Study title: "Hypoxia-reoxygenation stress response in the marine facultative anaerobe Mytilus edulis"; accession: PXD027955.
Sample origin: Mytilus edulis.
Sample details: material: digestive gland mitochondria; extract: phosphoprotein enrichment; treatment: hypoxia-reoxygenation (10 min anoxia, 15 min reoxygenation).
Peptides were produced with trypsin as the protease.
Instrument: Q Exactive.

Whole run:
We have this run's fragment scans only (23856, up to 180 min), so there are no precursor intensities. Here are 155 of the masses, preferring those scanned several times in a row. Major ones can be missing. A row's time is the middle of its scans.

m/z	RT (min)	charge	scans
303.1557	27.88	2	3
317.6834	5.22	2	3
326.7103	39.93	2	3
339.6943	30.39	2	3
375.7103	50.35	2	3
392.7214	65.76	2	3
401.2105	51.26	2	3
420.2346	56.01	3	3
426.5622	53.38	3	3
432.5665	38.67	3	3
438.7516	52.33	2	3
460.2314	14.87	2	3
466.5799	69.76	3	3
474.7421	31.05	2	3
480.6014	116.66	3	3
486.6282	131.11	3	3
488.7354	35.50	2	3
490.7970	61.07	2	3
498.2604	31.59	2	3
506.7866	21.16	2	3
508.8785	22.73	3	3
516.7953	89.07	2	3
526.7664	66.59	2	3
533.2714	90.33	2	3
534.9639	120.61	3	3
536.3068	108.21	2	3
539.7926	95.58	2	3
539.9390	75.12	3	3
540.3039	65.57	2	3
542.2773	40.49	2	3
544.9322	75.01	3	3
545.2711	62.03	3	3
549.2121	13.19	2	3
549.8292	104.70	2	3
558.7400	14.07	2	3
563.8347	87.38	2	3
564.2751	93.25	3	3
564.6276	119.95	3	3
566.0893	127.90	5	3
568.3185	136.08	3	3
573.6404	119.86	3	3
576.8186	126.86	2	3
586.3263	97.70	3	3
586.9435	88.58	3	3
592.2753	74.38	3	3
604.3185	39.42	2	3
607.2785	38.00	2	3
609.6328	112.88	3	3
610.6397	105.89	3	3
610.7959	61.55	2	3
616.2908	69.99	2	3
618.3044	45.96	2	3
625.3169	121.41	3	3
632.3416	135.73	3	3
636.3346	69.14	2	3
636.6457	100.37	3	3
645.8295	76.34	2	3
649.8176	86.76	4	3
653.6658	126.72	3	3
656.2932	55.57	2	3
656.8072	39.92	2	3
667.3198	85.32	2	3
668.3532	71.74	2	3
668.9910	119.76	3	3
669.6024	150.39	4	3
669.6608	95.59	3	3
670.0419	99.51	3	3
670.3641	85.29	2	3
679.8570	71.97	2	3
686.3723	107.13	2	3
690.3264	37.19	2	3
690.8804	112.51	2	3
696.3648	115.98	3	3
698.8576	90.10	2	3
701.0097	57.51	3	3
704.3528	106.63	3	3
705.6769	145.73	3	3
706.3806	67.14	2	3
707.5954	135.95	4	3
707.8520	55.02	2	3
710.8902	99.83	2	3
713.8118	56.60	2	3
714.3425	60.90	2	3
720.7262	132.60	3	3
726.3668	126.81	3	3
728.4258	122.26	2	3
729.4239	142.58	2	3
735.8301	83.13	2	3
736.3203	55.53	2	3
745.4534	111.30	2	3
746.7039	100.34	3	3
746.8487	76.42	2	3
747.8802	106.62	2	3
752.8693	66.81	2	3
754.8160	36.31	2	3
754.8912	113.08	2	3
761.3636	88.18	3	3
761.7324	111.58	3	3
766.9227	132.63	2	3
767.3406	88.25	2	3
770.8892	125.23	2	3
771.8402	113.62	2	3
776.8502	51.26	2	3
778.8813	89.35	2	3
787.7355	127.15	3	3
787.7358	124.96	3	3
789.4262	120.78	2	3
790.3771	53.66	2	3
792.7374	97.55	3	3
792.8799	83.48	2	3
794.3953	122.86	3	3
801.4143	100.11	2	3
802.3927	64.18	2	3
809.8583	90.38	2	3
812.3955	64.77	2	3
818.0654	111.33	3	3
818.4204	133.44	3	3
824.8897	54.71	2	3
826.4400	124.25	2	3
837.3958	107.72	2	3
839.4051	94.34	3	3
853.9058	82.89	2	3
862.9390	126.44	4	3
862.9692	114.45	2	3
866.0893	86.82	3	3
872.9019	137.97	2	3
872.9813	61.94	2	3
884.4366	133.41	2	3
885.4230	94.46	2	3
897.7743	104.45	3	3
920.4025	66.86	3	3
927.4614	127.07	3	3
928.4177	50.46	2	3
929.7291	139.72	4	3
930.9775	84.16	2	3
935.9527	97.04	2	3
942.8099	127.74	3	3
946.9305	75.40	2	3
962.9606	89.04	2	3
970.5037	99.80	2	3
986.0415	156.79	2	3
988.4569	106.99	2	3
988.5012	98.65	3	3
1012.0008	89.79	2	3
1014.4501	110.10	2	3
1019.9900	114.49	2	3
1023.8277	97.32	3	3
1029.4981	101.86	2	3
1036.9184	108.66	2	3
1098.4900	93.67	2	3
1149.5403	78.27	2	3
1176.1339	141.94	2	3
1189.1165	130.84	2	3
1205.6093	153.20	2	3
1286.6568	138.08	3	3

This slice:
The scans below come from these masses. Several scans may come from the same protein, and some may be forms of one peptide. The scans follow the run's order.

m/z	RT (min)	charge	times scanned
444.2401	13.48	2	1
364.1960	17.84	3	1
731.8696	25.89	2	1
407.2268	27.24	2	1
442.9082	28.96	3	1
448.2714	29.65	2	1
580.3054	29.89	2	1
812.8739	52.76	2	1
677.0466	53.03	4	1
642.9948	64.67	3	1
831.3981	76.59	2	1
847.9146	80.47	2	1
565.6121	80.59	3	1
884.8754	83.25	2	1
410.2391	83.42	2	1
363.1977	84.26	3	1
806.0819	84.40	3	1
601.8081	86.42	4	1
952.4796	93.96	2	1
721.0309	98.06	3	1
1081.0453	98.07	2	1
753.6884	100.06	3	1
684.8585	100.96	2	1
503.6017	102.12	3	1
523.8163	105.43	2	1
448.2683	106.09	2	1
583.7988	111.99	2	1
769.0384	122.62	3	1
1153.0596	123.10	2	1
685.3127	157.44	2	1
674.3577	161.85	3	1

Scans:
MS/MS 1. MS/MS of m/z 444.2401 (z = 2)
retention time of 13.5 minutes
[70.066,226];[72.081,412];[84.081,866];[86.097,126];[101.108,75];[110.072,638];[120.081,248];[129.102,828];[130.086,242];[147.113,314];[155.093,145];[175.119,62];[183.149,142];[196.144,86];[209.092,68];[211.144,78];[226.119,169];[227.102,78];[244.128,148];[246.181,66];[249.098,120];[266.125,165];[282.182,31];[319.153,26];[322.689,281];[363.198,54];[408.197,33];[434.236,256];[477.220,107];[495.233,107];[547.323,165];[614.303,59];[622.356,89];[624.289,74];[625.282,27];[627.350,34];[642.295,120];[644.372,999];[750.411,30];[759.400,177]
Candidate: HQAASFVK, probability 99%
From: Phosphoinositide phospholipase C (MEDL_50967, A0A8S3U4V6)
What each peak is: 147.113: y1; 246.181: y2; 622.356: y6; 750.411: y7; 266.125: b2; 408.197: b4; 495.233: b5; 642.295: b6; 129.102: y1-H2O; 130.086: y1-NH3; 249.098: b2-NH3; 319.153: b3-H2O; 477.220: b5-H2O; 624.289: b6-H2O; 625.282: b6-NH3; 614.303: a6; 72.081: immonium V; 84.081: immonium K-NH3; 101.108: immonium K; 110.072: immonium H; 120.081: immonium F

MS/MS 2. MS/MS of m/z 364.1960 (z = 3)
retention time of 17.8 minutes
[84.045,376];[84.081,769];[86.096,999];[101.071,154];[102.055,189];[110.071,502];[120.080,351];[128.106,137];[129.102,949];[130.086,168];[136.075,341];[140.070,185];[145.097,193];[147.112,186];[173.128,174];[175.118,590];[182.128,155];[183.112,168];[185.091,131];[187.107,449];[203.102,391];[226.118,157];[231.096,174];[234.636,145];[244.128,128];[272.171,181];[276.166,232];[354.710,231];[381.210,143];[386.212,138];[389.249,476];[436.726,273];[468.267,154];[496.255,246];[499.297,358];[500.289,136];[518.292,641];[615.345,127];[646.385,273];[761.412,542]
Candidate: VTEDKELTR, probability 99%
From: SELENBP1 (MEDL_16819, A0A8S3R0G6)
What each peak is: 175.118: y1; 276.166: y2; 389.249: y3; 518.292: y4; 646.385: y5; 761.412: y6; 381.210: y6 2+; 496.255: y8 2+; 436.726: y7-H2O 2+; 183.112: b2-H2O; 173.128: a2; 84.045: immonium E-H2O; 84.081: immonium K-NH3; 86.096: immonium L/I; 102.055: immonium E

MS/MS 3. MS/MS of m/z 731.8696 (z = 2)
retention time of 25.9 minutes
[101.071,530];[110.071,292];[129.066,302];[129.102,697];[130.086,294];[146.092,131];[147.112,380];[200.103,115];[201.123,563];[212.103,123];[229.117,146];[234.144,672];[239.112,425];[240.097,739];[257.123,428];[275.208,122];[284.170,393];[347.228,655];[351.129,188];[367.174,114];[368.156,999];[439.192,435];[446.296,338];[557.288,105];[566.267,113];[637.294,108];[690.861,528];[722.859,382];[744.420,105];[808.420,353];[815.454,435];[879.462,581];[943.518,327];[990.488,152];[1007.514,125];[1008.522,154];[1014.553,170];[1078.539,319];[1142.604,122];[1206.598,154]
Candidate: QQQAQASM(ox)QVLSK, probability 99%
From: Eukaryotic translation initiation factor 3 subunit D (MEDL_13177, A0A8S3QU21)
What each peak is: 147.112: y1; 234.144: y2; 347.228: y3; 446.296: y4; 808.420: y7; 879.462: y8; 1007.514: y9; 257.123: b2; 129.102: y1-H2O; 130.086: y1-NH3; 744.420: y7-CH4SO; 815.454: y8-CH4SO; 943.518: y9-CH4SO; 990.488: y9-NH3; 1014.553: y10-CH4SO; 1142.604: y11-CH4SO; 239.112: b2-H2O; 240.097: b2-NH3; 367.174: b3-H2O; 368.156: b3-NH3; 439.192: b4-NH3; 566.267: b5-H2O; 101.071: a1; 722.859: parent-H2O 2+; 200.103: int(QA); 201.123: int(LS); 1008.522: y9 isotope

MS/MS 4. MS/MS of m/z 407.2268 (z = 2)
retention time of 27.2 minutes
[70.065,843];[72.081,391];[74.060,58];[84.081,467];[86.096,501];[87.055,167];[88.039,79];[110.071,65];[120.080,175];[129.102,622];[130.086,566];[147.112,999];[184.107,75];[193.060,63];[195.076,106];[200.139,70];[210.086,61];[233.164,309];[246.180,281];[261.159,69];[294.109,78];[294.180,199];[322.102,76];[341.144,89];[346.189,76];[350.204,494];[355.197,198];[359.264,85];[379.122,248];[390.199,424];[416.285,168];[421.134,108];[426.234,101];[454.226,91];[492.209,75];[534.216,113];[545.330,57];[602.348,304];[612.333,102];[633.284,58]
Candidate: NPGEGIVK, probability 99%
From: UspA domain-containing protein (MEDL_14605, A0A8S3R098)
What each peak is: 147.112: y1; 246.180: y2; 359.264: y3; 416.285: y4; 545.330: y5; 602.348: y6; 350.204: y7 2+; 129.102: y1-H2O; 130.086: y1-NH3; 195.076: b2-NH3; 87.055: a1; 184.107: a2; 341.144: int(PGEG); 454.226: int(PGEGI); 70.065: immonium P; 72.081: immonium V; 84.081: immonium K-NH3; 86.096: immonium L/I

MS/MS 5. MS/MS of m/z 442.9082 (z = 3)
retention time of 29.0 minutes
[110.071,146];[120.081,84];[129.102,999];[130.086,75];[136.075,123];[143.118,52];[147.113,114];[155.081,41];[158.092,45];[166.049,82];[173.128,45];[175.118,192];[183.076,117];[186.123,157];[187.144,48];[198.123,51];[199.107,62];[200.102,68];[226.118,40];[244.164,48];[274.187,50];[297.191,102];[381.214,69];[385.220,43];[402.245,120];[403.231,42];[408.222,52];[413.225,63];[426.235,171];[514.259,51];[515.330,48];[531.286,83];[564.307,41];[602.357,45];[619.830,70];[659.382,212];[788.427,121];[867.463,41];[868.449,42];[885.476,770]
Candidate: AQGGKPEGSLNLR, probability 99%
From: Phosphoinositide phospholipase C (MEDL_50967, A0A8S3U4V6)
What each peak is: 175.118: y1; 402.245: y3; 515.330: y4; 602.357: y5; 659.382: y6; 788.427: y7; 885.476: y8; 564.307: y11 2+; 200.102: b2; 158.092: y1-NH3; 385.220: y3-NH3; 867.463: y8-H2O; 868.449: y8-NH3; 619.830: y12-NH3 2+; 183.076: b2-NH3; 186.123: int(GK)

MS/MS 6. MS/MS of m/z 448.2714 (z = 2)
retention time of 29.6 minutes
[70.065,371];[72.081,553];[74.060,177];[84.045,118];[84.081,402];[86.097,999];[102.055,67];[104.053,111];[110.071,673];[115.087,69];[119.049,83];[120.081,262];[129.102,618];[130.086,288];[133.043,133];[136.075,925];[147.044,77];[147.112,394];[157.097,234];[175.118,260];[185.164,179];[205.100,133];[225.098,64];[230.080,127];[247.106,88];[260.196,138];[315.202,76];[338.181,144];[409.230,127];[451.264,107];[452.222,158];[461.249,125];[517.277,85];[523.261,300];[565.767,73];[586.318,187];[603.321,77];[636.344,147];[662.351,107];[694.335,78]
Candidate: KQEHILK, probability 20%; alternatively LGHNITLK, probability 5%
From: Roc domain-containing protein (MEDL_11026, A0A8S3QND5), if the peptide is right
What each peak is for the leading candidate: 147.112: y1; 260.196: y2; 523.261: b4; 636.344: b5; 129.102: y1-H2O; 130.086: y1-NH3; 84.045: immonium E-H2O; 84.081: immonium K-NH3; 86.097: immonium L/I; 102.055: immonium E; 110.071: immonium H

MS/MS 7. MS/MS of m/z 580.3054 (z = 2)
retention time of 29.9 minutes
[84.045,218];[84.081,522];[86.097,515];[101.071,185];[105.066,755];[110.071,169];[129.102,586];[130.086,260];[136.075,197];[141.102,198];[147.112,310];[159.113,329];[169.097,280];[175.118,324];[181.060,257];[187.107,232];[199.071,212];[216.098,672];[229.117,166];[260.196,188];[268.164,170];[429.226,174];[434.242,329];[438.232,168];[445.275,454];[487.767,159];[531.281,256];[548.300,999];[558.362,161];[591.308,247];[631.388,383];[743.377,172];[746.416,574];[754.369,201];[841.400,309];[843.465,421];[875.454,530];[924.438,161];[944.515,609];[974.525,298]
Candidate: SQTGNNLGQLK, probability 99%
From: AIG1-type G domain-containing protein (MEDL_59028, A0A8S3USY8)
What each peak is: 147.112: y1; 260.196: y2; 445.275: y4; 558.362: y5; 843.465: y8; 944.515: y9; 216.098: b2; 129.102: y1-H2O; 130.086: y1-NH3; 199.071: b2-NH3; 84.045: immonium Q-NH3; 84.081: immonium K-NH3; 86.097: immonium L/I; 101.071: immonium Q

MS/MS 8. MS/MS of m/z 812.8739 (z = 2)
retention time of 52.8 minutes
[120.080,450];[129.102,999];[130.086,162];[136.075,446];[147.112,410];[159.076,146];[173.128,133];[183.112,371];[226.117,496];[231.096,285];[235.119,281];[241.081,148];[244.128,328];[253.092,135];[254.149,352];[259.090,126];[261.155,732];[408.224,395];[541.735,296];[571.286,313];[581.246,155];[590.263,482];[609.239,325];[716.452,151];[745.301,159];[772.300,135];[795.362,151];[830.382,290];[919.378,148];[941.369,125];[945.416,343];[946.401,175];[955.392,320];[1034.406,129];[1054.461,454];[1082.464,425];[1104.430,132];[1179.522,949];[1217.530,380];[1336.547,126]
Candidate: LSASSPHDC(cam)VYFNK, probability 99%
From: Sidoreflexin (MEDL_59934, A0A8S3UQR7)
What each peak is: 147.112: y1; 261.155: y2; 408.224: y3; 571.286: y4; 830.382: y6; 945.416: y7; 1082.464: y8; 541.735: y8 2+; 1179.522: y9; 590.263: y9 2+; 795.362: b8; 955.392: b9; 1054.461: b10; 1217.530: b11; 129.102: y1-H2O; 130.086: y1-NH3; 244.128: y2-NH3; 1336.547: y11-NH3; 183.112: b2-H2O; 254.149: b3-H2O; 173.128: a2; 159.076: int(SA); 235.119: int(PH); 253.092: int(HD); 609.239: int(PHDC(cam)V); 772.300: int(PHDC(cam)VY); 120.080: immonium F; 136.075: immonium Y

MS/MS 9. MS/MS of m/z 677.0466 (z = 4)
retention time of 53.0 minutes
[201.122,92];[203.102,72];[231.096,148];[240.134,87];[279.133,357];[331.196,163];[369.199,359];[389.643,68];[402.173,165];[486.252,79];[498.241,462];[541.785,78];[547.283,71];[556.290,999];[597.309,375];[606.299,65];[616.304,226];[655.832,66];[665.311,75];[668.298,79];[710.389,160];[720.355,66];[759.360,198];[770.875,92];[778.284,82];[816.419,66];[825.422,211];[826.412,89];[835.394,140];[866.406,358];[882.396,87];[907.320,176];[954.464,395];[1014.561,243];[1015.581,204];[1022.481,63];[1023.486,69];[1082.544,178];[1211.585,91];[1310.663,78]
Candidate: TYHM(ox)NDEEETEVEKEDIVEGHR, probability 99%
From: XRCC5 (MEDL_66376, A0A8S3VB28)
What each peak is: 369.199: y3; 498.241: y4; 597.309: y5; 710.389: y6; 825.422: y7; 954.464: y8; 1082.544: y9; 541.785: y9 2+; 1211.585: y10; 606.299: y10 2+; 1310.663: y11; 655.832: y11 2+; 720.355: y12 2+; 770.875: y13 2+; 835.394: y14 2+; 402.173: b3; 778.284: b6; 389.643: b6 2+; 907.320: b7; 826.412: y14-H2O 2+; 203.102: int(ET-CO); 231.096: int(ET); 486.252: int(EVEK)

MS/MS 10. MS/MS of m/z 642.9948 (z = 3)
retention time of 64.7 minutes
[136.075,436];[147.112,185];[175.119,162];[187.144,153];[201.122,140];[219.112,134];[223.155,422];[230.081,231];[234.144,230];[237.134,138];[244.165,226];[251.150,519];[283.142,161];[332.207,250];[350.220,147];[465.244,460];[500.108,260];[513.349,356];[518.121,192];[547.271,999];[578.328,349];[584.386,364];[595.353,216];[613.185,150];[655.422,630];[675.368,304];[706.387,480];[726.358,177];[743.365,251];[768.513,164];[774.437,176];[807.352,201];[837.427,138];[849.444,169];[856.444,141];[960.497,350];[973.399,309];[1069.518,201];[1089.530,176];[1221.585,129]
Candidate: HLVDLQMEGEVKPSESK as its M+1 isotope, probability 99%
From: UspA domain-containing protein (MEDL_14605, A0A8S3R098)
What each peak is: 147.112: y1; 234.144: y2; 547.271: y5; 675.368: y6; 774.437: y7; 960.497: y9; 1089.530: y10; 251.150: b2; 350.220: b3; 465.244: b4; 578.328: b5; 706.387: b6; 837.427: b7; 332.207: b3-H2O; 223.155: a2

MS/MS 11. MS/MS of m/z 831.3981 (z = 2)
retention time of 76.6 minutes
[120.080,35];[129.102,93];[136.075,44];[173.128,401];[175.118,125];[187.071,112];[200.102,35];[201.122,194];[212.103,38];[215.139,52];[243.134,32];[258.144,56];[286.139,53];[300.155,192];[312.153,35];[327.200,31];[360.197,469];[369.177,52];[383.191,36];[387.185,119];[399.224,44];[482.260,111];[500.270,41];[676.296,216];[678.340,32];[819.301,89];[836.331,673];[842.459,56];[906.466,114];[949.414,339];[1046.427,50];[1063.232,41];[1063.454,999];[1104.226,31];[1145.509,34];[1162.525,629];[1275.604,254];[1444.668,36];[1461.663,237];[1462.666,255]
Candidate: TVGELVNIC(cam)SNDGQR, probability 99%
From: ATP-binding cassette sub-family C member 5 (MEDL_24321, A0A8S3RPR9)
What each peak is: 175.118: y1; 360.197: y3; 676.296: y6; 836.331: y7; 949.414: y8; 1063.454: y9; 1162.525: y10; 1275.604: y11; 1461.663: y13; 201.122: b2; 258.144: b3; 387.185: b4; 500.270: b5; 819.301: y7-NH3; 1046.427: y9-NH3; 369.177: b4-H2O; 482.260: b5-H2O; 173.128: a2; 187.071: int(GE); 215.139: int(EL-CO); 243.134: int(EL); 286.139: int(VGE); 300.155: int(GEL); 327.200: int(LVN); 399.224: int(VGEL); 1462.666: y13 isotope

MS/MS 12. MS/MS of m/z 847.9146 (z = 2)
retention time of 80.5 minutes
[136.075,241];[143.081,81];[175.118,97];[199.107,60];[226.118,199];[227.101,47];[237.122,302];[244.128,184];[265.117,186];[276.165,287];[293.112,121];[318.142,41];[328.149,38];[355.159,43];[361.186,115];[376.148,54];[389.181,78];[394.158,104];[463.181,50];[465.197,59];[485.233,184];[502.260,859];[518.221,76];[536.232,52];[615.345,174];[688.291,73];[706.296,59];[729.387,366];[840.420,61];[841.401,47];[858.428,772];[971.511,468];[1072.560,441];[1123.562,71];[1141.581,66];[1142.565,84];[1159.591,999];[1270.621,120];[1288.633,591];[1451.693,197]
Candidate: AATYESTIENLPETR, probability 99%
From: PMPCB (MEDL_35824, A0A8S3SL70)
What each peak is: 175.118: y1; 276.165: y2; 502.260: y4; 615.345: y5; 729.387: y6; 858.428: y7; 971.511: y8; 1072.560: y9; 1159.591: y10; 1288.633: y11; 1451.693: y12; 143.081: b2; 244.128: b3; 536.232: b5; 485.233: y4-NH3; 840.420: y7-H2O; 841.401: y7-NH3; 1141.581: y10-H2O; 1142.565: y10-NH3; 1270.621: y11-H2O; 226.118: b3-H2O; 389.181: b4-H2O; 518.221: b5-H2O; 706.296: b7-H2O; 199.107: int(PE-CO); 227.101: int(PE); 237.122: int(TY-CO); 265.117: int(TY); 293.112: int(YE); 328.149: int(PET); 376.148: int(TYE-H2O); 394.158: int(TYE); 465.197: int(ATYE); 136.075: immonium Y

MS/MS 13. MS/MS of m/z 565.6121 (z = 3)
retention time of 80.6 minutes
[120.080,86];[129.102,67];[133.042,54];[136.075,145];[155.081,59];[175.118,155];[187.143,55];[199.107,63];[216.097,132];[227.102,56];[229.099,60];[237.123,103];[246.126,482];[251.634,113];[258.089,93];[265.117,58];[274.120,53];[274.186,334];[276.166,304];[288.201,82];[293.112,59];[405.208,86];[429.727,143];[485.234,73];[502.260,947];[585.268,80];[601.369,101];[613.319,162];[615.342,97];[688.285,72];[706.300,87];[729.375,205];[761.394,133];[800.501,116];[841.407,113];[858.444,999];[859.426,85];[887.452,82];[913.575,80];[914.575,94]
The same neutral mass as scan 12, in a different charge state and at about the same time. The peaks in common include that scan's y1, y2, y4 and y5.
Candidate: AATYESTIENLPETR, probability 99%
From: PMPCB (MEDL_35824, A0A8S3SL70)
What each peak is: 175.118: y1; 276.166: y2; 405.208: y3; 502.260: y4; 251.634: y4 2+; 615.342: y5; 485.234: y4-NH3; 841.407: y7-NH3; 706.300: b7-H2O; 199.107: int(PE-CO); 227.102: int(PE); 237.123: int(TY-CO); 265.117: int(TY); 293.112: int(YE); 136.075: immonium Y

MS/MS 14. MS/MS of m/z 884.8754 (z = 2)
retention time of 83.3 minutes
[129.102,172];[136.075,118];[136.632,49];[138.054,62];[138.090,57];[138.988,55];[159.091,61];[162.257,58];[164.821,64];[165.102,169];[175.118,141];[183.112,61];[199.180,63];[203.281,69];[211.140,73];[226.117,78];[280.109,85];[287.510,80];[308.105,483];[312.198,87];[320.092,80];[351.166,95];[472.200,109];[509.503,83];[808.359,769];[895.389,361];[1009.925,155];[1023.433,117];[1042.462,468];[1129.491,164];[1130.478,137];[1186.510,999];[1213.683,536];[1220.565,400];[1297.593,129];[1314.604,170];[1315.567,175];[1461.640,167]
Candidate: FC(cam)FQGSFSPSTC(cam)TSR, probability 99%
From: Uncharacterized protein (MEDL_13705, A0A8S3QQS4)
What each peak is: 175.118: y1; 808.359: y7; 895.389: y8; 1042.462: y9; 1129.491: y10; 1186.510: y11; 1461.640: y13; 308.105: b2; 280.109: a2

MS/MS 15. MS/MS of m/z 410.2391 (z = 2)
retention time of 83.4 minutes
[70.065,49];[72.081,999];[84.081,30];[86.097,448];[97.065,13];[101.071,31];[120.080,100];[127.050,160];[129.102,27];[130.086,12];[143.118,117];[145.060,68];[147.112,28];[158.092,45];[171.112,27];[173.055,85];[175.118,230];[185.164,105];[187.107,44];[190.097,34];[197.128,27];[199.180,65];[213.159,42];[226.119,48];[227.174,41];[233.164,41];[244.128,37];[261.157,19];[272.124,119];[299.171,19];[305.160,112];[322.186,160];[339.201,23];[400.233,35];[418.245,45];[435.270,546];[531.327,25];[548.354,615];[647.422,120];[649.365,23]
Candidate: GDVLFIR, probability 45%; alternatively GDLVFIR, probability 10%; alternatively GDIVFLR, probability 10%
What each peak is for the leading candidate: 175.118: y1; 435.270: y3; 548.354: y4; 647.422: y5; 173.055: b2; 272.124: b3; 158.092: y1-NH3; 418.245: y3-NH3; 531.327: y4-NH3; 145.060: a2; 244.128: a3; 185.164: int(VL-CO); 213.159: int(VL); 233.164: int(LF-CO); 261.157: int(LF); 72.081: immonium V; 86.097: immonium L/I; 120.080: immonium F

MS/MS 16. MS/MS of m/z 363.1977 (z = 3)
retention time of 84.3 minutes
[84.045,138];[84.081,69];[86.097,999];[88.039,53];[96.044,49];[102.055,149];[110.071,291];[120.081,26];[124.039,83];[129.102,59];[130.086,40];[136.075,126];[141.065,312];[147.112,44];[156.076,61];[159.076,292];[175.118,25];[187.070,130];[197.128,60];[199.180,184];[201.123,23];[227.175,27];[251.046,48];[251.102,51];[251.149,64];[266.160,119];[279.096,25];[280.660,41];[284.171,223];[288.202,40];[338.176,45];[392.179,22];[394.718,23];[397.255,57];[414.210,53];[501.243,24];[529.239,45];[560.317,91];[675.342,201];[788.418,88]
Candidate: GELLDYLHK, probability 99%
From: 3-phosphoinositide-dependent protein kinase 1 (MEDL_51394, A0A8S3U5A1)
What each peak is: 147.112: y1; 284.171: y2; 397.255: y3; 560.317: y4; 280.660: y4 2+; 675.342: y5; 338.176: y5 2+; 394.718: y6 2+; 187.070: b2; 129.102: y1-H2O; 130.086: y1-NH3; 266.160: y2-H2O; 159.076: a2; 199.180: int(LL-CO); 227.175: int(LL); 251.102: int(DY-CO); 251.149: int(LH); 279.096: int(DY); 392.179: int(LDY); 414.210: int(YLH); 529.239: int(DYLH); 84.045: immonium E-H2O; 84.081: immonium K-NH3; 86.097: immonium L/I; 88.039: immonium D; 102.055: immonium E; 110.071: immonium H; 136.075: immonium Y

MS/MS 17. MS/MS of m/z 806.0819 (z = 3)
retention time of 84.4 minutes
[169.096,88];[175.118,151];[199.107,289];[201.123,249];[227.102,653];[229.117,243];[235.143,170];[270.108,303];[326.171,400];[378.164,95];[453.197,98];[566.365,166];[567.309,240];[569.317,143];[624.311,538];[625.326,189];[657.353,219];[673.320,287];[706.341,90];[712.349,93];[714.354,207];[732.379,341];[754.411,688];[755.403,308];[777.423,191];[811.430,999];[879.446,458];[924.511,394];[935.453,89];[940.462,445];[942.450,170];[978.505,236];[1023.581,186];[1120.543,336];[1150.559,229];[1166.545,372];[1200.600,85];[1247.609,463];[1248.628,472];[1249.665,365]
Candidate: VEIKDEPEPEPEVLGPPNGLEK as its M+1 isotope, probability 90%
From: LA (MEDL_61676, A0A8S3V785)
What each peak is: 657.353: y6; 754.411: y7; 924.511: y9; 1023.581: y10; 1249.665: y12; 229.117: b2; 714.354: b6; 811.430: b7; 940.462: b8; 1166.545: b10; 567.309: b5-H2O; 201.123: a2; 326.171: int(PEV); 453.197: int(EPEP)

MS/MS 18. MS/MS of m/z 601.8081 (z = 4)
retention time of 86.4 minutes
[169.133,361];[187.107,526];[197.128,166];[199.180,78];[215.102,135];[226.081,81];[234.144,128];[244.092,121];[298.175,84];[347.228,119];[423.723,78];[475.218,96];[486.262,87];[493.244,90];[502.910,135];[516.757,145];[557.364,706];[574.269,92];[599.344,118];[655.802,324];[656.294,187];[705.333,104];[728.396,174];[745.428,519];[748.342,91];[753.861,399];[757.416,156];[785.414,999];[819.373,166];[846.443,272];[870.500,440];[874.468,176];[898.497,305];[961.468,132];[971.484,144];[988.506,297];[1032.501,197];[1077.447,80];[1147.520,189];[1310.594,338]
Candidate: SRELLEGIPVYDADGNRVGESK, probability 99%
From: Sidoreflexin (MEDL_59934, A0A8S3UQR7)
What each peak is: 234.144: y2; 846.443: y8; 423.723: y8 2+; 961.468: y9; 1032.501: y10; 516.757: y10 2+; 1147.520: y11; 574.269: y11 2+; 1310.594: y12; 655.802: y12 2+; 705.333: y13 2+; 753.861: y14 2+; 502.910: y14 3+; 486.262: b4; 599.344: b5; 728.396: b6; 785.414: b7; 898.497: b8; 757.416: a7; 870.500: a8; 169.133: int(PV-CO); 197.128: int(PV); 244.092: int(ADG); 475.218: int(PVYD)

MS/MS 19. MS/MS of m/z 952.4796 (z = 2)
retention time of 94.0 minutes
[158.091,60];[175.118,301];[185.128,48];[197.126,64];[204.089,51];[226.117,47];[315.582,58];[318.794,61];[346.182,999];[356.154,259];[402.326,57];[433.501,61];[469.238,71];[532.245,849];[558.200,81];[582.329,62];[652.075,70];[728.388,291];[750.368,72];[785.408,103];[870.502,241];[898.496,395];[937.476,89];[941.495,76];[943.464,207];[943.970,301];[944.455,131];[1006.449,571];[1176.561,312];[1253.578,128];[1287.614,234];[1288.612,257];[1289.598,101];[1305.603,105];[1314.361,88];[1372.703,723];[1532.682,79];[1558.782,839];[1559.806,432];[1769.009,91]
Against scan 18, this peptide measures about 500.26 Da lighter. The peaks in common include scan 18's b6, b7 and b8. Shifted by that mass: scan 18's y8 to 346.182 (y3 here), y10 to 532.245 (y5 here).
Candidate: SRELLEGIPVYDADGNR, probability 90%
From: Sidoreflexin (MEDL_59934, A0A8S3UQR7)
What each peak is: 175.118: y1; 346.182: y3; 532.245: y5; 1006.449: y9; 1176.561: y11; 1305.603: y12; 728.388: b6; 785.408: b7; 898.496: b8; 1372.703: b12; 1558.782: b14; 158.091: y1-NH3; 356.154: b3-NH3; 469.238: b4-NH3; 582.329: b5-NH3; 870.502: a8; 943.464: parent-H2O 2+; 943.970: parent-NH3 2+; 197.126: int(PV)

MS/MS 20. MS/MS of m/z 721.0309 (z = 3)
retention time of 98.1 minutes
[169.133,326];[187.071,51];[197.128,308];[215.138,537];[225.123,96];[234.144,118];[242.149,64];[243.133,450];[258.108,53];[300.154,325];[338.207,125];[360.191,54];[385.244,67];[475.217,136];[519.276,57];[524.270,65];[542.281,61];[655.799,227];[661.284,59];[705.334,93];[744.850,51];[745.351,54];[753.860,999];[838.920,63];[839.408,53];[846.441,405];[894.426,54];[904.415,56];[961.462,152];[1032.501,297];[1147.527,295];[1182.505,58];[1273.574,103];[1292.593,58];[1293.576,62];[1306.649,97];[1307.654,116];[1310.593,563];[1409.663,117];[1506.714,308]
Relative to scan 18, the neutral mass is about 243.13 Da lighter. Recurring here: that scan's y8, y9, y10, y11, y12, y12 2+, y13 2+ and y14 2+. Moved by the same mass: that scan's b4 to 243.133 (b2 here), b7 to 542.281 (b5 here).
Candidate: ELLEGIPVYDADGNRVGESK, probability 99%
From: Sidoreflexin (MEDL_59934, A0A8S3UQR7)
What each peak is: 234.144: y2; 519.276: y5; 846.441: y8; 961.462: y9; 1032.501: y10; 1147.527: y11; 1310.593: y12; 655.799: y12 2+; 1409.663: y13; 705.334: y13 2+; 1506.714: y14; 753.860: y14 2+; 838.920: y16 2+; 243.133: b2; 542.281: b5; 1292.593: y12-H2O; 1293.576: y12-NH3; 744.850: y14-H2O 2+; 745.351: y14-NH3 2+; 894.426: y17-H2O 2+; 225.123: b2-H2O; 338.207: b3-H2O; 524.270: b5-H2O; 215.138: a2; 169.133: int(PV-CO); 187.071: int(EG); 197.128: int(PV); 300.154: int(LEG); 360.191: int(PVY); 475.217: int(PVYD); 661.284: int(PVYDAD)

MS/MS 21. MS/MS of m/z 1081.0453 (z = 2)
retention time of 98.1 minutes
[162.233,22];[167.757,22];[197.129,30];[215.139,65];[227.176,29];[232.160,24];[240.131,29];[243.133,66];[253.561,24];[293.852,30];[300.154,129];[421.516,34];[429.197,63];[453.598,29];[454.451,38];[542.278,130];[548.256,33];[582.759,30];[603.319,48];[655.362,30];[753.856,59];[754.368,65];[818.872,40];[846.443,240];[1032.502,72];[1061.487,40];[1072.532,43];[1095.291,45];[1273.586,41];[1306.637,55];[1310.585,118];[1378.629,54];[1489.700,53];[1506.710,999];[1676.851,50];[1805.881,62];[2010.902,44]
Same neutral mass as scan 20, in a different charge state and at about the same time. Shared peaks include that scan's b2, b5, y8, y10, y12, y14 and y14 2+.
Candidate: ELLEGIPVYDADGNRVGESK, probability 90%
From: Sidoreflexin (MEDL_59934, A0A8S3UQR7)
What each peak is: 846.443: y8; 1032.502: y10; 1310.585: y12; 1506.710: y14; 753.856: y14 2+; 1805.881: y17; 243.133: b2; 542.278: b5; 655.362: b6; 1489.700: y14-NH3; 215.139: a2; 1072.532: parent-NH3 2+; 197.129: int(PV); 227.176: int(LL); 300.154: int(LEG)

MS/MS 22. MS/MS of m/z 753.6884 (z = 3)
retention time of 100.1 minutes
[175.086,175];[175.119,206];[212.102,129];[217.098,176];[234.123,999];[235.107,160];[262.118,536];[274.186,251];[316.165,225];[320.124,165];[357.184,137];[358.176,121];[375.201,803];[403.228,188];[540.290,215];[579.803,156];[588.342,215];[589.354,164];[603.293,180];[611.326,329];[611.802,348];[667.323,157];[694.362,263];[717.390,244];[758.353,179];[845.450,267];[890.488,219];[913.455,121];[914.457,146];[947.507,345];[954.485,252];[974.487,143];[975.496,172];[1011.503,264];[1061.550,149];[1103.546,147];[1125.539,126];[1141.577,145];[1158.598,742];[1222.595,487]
Candidate: NFLVDFGDEPNGPVM(ox)AHEVR, probability 99%
From: SELENBP1 (MEDL_16819, A0A8S3R0G6)
What each peak is: 175.119: y1; 274.186: y2; 403.228: y3; 540.290: y4; 611.326: y5; 758.353: y6; 954.485: y8; 1011.503: y9; 1125.539: y10; 1222.595: y11; 611.802: y11 2+; 262.118: b2; 375.201: b3; 694.362: y6-CH4SO; 947.507: y9-CH4SO; 1061.550: y10-CH4SO; 1158.598: y11-CH4SO; 579.803: y11-CH4SO 2+; 603.293: y11-NH3 2+; 667.323: y12-H2O 2+; 358.176: b3-NH3; 234.123: a2; 212.102: int(PN); 320.124: int(DFG)

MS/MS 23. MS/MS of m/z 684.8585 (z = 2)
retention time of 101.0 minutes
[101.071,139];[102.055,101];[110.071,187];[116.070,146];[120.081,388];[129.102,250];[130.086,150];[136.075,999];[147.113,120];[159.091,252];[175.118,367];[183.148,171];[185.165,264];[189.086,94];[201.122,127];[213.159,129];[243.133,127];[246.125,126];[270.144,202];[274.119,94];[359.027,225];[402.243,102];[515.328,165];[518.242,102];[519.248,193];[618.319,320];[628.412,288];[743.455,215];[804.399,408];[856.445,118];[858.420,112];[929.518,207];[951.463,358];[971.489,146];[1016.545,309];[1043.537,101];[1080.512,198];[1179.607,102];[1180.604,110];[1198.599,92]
Candidate: STYSWDIIVQR as its M+1 isotope, probability 90%
From: Eukaryotic translation initiation factor 3 subunit D (MEDL_13177, A0A8S3QU21)
What each peak is: 175.118: y1; 402.243: y3; 515.328: y4; 628.412: y5; 929.518: y7; 1016.545: y8; 1179.607: y9; 189.086: b2; 101.071: immonium Q; 136.075: immonium Y; 159.091: immonium W; 1180.604: y9 isotope

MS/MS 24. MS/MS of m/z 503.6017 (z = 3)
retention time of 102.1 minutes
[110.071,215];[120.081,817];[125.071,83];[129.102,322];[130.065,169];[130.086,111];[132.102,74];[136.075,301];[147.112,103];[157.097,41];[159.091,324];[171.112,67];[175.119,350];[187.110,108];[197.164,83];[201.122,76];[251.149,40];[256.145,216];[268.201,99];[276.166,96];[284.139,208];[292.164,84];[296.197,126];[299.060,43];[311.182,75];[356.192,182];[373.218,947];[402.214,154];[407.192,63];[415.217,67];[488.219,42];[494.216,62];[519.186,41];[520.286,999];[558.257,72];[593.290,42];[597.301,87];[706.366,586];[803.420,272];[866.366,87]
Candidate: DVKSYLPWLMEK, probability 98%
From: DAO (MEDL_40358, A0A8S3T6B5)
What each peak is: 147.112: y1; 407.192: y3; 593.290: b5; 706.366: b6; 803.420: b7; 402.214: b7 2+; 129.102: y1-H2O; 130.086: y1-NH3; 130.065: y2-NH3 2+; 187.110: a2; 136.075: immonium Y; 159.091: immonium W

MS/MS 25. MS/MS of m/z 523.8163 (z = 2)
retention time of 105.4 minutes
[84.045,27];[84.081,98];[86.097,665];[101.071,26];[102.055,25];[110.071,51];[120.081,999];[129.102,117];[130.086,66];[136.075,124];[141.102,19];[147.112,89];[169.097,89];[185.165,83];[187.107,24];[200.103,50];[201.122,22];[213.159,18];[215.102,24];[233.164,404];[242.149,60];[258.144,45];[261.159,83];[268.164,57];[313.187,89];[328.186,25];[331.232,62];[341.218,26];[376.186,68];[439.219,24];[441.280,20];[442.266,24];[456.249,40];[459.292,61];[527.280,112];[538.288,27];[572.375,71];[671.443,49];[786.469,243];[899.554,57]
Candidate: FLDVIQAIK, probability 99%
From: Phosphoinositide phospholipase C (MEDL_50967, A0A8S3U4V6)
What each peak is: 147.112: y1; 331.232: y3; 459.292: y4; 572.375: y5; 671.443: y6; 786.469: y7; 899.554: y8; 261.159: b2; 376.186: b3; 129.102: y1-H2O; 130.086: y1-NH3; 442.266: y4-NH3; 441.280: y8-H2O 2+; 233.164: a2; 185.165: int(VI-CO); 187.107: int(DV-CO); 200.103: int(QA); 213.159: int(VI); 215.102: int(DV); 242.149: int(IQ); 313.187: int(IQA); 328.186: int(LDV); 341.218: int(VIQ); 84.045: immonium Q-NH3; 84.081: immonium K-NH3; 86.097: immonium L/I; 101.071: immonium Q; 120.081: immonium F

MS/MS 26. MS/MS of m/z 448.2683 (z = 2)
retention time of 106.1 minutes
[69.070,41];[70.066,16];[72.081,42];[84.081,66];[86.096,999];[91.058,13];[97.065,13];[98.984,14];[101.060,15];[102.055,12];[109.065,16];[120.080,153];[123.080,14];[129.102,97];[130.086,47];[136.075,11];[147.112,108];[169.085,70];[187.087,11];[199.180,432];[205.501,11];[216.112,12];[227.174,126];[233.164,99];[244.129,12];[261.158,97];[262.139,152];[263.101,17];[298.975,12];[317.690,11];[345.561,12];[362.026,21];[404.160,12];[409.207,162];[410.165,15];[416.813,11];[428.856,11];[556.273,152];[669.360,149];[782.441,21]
Candidate: LIIFFDK, probability 99%
From: LA (MEDL_61676, A0A8S3V785)
What each peak is: 147.112: y1; 262.139: y2; 409.207: y3; 556.273: y4; 669.360: y5; 782.441: y6; 227.174: b2; 129.102: y1-H2O; 130.086: y1-NH3; 244.129: y2-H2O; 199.180: a2; 233.164: int(IF-CO); 261.158: int(IF); 263.101: int(FD); 84.081: immonium K-NH3; 86.096: immonium L/I; 120.080: immonium F

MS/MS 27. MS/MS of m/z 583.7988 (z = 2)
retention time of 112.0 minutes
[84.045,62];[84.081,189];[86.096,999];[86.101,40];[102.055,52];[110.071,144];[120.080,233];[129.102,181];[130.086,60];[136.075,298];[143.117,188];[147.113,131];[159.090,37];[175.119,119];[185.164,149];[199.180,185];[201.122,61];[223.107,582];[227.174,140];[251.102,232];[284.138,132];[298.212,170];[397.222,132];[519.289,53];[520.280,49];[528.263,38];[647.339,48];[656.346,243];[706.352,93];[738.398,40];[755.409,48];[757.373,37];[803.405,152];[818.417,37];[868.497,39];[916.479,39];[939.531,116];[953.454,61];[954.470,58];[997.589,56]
Candidate: SYLPWLMEK, probability 99%
From: DAO (MEDL_40358, A0A8S3T6B5)
What each peak is: 147.113: y1; 520.280: y4; 706.352: y5; 803.405: y6; 916.479: y7; 251.102: b2; 129.102: y1-H2O; 130.086: y1-NH3; 223.107: a2; 284.138: int(PW); 397.222: int(LPW); 528.263: int(PWLM); 84.045: immonium E-H2O; 84.081: immonium K-NH3; 86.096: immonium L/I; 102.055: immonium E; 136.075: immonium Y; 159.090: immonium W

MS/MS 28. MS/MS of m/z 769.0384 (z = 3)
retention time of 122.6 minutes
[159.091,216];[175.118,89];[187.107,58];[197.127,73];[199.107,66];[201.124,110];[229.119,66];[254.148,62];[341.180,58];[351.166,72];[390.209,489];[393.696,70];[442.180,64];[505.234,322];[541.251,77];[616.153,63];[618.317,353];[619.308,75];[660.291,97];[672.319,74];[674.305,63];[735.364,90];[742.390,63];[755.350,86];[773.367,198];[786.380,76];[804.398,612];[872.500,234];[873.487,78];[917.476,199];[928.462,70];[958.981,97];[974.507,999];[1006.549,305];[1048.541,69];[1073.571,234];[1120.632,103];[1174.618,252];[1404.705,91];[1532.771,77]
Candidate: VATEDSGIPTC(cam)TVGLWIDAGSR, probability 90%
From: PMPCB (MEDL_35824, A0A8S3SL70)
What each peak is: 175.118: y1; 390.209: y4; 505.234: y5; 618.317: y6; 804.398: y7; 917.476: y8; 974.507: y9; 1073.571: y10; 1174.618: y11; 773.367: b8; 786.380: y7-H2O; 393.696: y7-H2O 2+; 254.148: b3-H2O; 755.350: b8-H2O; 199.107: int(PT); 201.124: int(TV); 229.119: int(ID); 159.091: immonium W

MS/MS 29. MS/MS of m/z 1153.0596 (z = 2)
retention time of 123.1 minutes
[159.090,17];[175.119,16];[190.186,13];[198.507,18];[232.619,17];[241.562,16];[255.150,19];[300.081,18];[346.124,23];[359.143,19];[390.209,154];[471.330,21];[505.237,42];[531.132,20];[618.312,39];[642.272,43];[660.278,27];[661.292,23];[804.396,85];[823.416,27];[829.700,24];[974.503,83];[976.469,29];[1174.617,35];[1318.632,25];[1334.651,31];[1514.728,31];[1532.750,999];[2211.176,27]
The same neutral mass as scan 28, at another charge and at about the same time. The peaks in common include that scan's y1, y4, y5, y6, y7, y9 and y11.
Candidate: VATEDSGIPTC(cam)TVGLWIDAGSR, probability 90%
From: PMPCB (MEDL_35824, A0A8S3SL70)
What each peak is: 175.119: y1; 390.209: y4; 505.237: y5; 618.312: y6; 804.396: y7; 974.503: y9; 1174.617: y11; 1334.651: y12; 1532.750: y14; 823.416: y15 2+; 660.278: b7; 1514.728: y14-H2O; 642.272: b7-H2O; 346.124: int(TED); 159.090: immonium W

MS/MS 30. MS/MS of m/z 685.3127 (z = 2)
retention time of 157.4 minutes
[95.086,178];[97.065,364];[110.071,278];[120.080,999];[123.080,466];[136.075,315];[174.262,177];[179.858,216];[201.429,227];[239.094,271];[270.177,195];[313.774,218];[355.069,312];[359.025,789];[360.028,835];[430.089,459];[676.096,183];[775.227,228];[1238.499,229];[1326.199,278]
Candidate: unidentified

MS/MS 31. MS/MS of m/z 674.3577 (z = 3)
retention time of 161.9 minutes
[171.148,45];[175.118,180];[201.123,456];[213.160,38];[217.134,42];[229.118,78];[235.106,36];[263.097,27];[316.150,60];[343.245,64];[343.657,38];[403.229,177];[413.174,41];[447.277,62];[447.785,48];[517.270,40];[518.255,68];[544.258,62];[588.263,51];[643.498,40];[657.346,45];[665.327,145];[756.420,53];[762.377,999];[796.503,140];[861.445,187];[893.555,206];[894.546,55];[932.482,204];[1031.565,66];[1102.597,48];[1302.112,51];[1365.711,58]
Candidate: DLSDLIVYAVAVPFDLDR, probability 99%
From: Phosphoinositide phospholipase C (MEDL_50967, A0A8S3U4V6)
What each peak is: 175.118: y1; 403.229: y3; 518.255: y4; 665.327: y5; 762.377: y6; 861.445: y7; 932.482: y8; 1031.565: y9; 1102.597: y10; 229.118: b2; 316.150: b3; 544.258: b5; 657.346: b6; 756.420: b7; 201.123: a2; 213.160: int(IV); 235.106: int(YA); 588.263: int(PFDLD)

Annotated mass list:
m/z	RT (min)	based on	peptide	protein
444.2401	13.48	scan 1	HQAASFVK	Phosphoinositide phospholipase C (A0A8S3U4V6)
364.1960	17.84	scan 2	VTEDKELTR	SELENBP1 (A0A8S3R0G6)
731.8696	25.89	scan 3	QQQAQASM(ox)QVLSK	Eukaryotic translation initiation factor 3 subunit D (A0A8S3QU21)
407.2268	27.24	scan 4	NPGEGIVK	UspA domain-containing protein (A0A8S3R098)
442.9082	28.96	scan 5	AQGGKPEGSLNLR	Phosphoinositide phospholipase C (A0A8S3U4V6)
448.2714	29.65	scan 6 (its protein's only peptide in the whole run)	KQEHILK (only a guess)	Roc domain-containing protein (A0A8S3QND5), if the peptide is right (rests on one peptide)
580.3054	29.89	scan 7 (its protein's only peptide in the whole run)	SQTGNNLGQLK	AIG1-type G domain-containing protein (A0A8S3USY8) (rests on one peptide)
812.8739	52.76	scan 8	LSASSPHDC(cam)VYFNK	Sidoreflexin (A0A8S3UQR7)
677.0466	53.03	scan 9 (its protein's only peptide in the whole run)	TYHM(ox)NDEEETEVEKEDIVEGHR	XRCC5 (A0A8S3VB28) (rests on one peptide)
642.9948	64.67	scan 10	HLVDLQMEGEVKPSESK as its M+1 isotope	UspA domain-containing protein (A0A8S3R098)
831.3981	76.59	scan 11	TVGELVNIC(cam)SNDGQR	ATP-binding cassette sub-family C member 5 (A0A8S3RPR9)
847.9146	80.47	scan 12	AATYESTIENLPETR	PMPCB (A0A8S3SL70)
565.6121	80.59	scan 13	AATYESTIENLPETR	PMPCB (A0A8S3SL70)
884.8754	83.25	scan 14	FC(cam)FQGSFSPSTC(cam)TSR	Uncharacterized protein (A0A8S3QQS4)
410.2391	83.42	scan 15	GDVLFIR (only a guess)	-
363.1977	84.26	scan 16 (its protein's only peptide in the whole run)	GELLDYLHK	3-phosphoinositide-dependent protein kinase 1 (A0A8S3U5A1) (rests on one peptide)
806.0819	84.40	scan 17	VEIKDEPEPEPEVLGPPNGLEK as its M+1 isotope	LA (A0A8S3V785)
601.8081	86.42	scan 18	SRELLEGIPVYDADGNRVGESK	Sidoreflexin (A0A8S3UQR7)
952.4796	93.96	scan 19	SRELLEGIPVYDADGNR	Sidoreflexin (A0A8S3UQR7)
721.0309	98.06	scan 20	ELLEGIPVYDADGNRVGESK	Sidoreflexin (A0A8S3UQR7)
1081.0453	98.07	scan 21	ELLEGIPVYDADGNRVGESK	Sidoreflexin (A0A8S3UQR7)
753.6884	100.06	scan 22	NFLVDFGDEPNGPVM(ox)AHEVR	SELENBP1 (A0A8S3R0G6)
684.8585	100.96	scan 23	STYSWDIIVQR as its M+1 isotope	Eukaryotic translation initiation factor 3 subunit D (A0A8S3QU21)
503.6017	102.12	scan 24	DVKSYLPWLMEK	DAO (A0A8S3T6B5)
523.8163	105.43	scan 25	FLDVIQAIK	Phosphoinositide phospholipase C (A0A8S3U4V6)
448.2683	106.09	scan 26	LIIFFDK	LA (A0A8S3V785)
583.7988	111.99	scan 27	SYLPWLMEK	DAO (A0A8S3T6B5)
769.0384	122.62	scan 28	VATEDSGIPTC(cam)TVGLWIDAGSR	PMPCB (A0A8S3SL70)
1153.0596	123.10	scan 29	VATEDSGIPTC(cam)TVGLWIDAGSR	PMPCB (A0A8S3SL70)
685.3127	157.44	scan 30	unknown	-
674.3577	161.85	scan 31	DLSDLIVYAVAVPFDLDR	Phosphoinositide phospholipase C (A0A8S3U4V6)

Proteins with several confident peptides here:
- Scans 1, 5, 25 and 31: 4 peptides of Phosphoinositide phospholipase C (MEDL_50967, A0A8S3U4V6). These scans cover residues 56-68, 354-362, 919-936 and 962-969 of its 982 residues.
- Scans 2 and 22: 2 peptides of SELENBP1 (MEDL_16819, A0A8S3R0G6). These scans cover residues 368-376 and 446-465 of its 486 residues.
- Scans 3 and 23: 2 peptides of Eukaryotic translation initiation factor 3 subunit D (MEDL_13177, A0A8S3QU21). These scans cover residues 114-126 and 264-274 of its 564 residues.
- Scans 4 and 10: 2 peptides of UspA domain-containing protein (MEDL_14605, A0A8S3R098). These scans cover residues 90-114 of its 164 residues.
- Scans 8, 18, 19, 20 and 21: 4 peptides of Sidoreflexin (MEDL_59934, A0A8S3UQR7). These scans cover residues 185-206 and 291-304 of its 306 residues.
- Scans 12, 13, 28 and 29: 2 peptides of PMPCB (MEDL_35824, A0A8S3SL70). These scans cover residues 35-49 and 59-80 of its 294 residues.
- Scans 17 and 26: 2 peptides of LA (MEDL_61676, A0A8S3V785). These scans cover residues 34-55 and 179-185 of its 423 residues.
- Scans 24 and 27: 2 peptides of DAO (MEDL_40358, A0A8S3T6B5). These scans cover residues 141-152 of its 338 residues.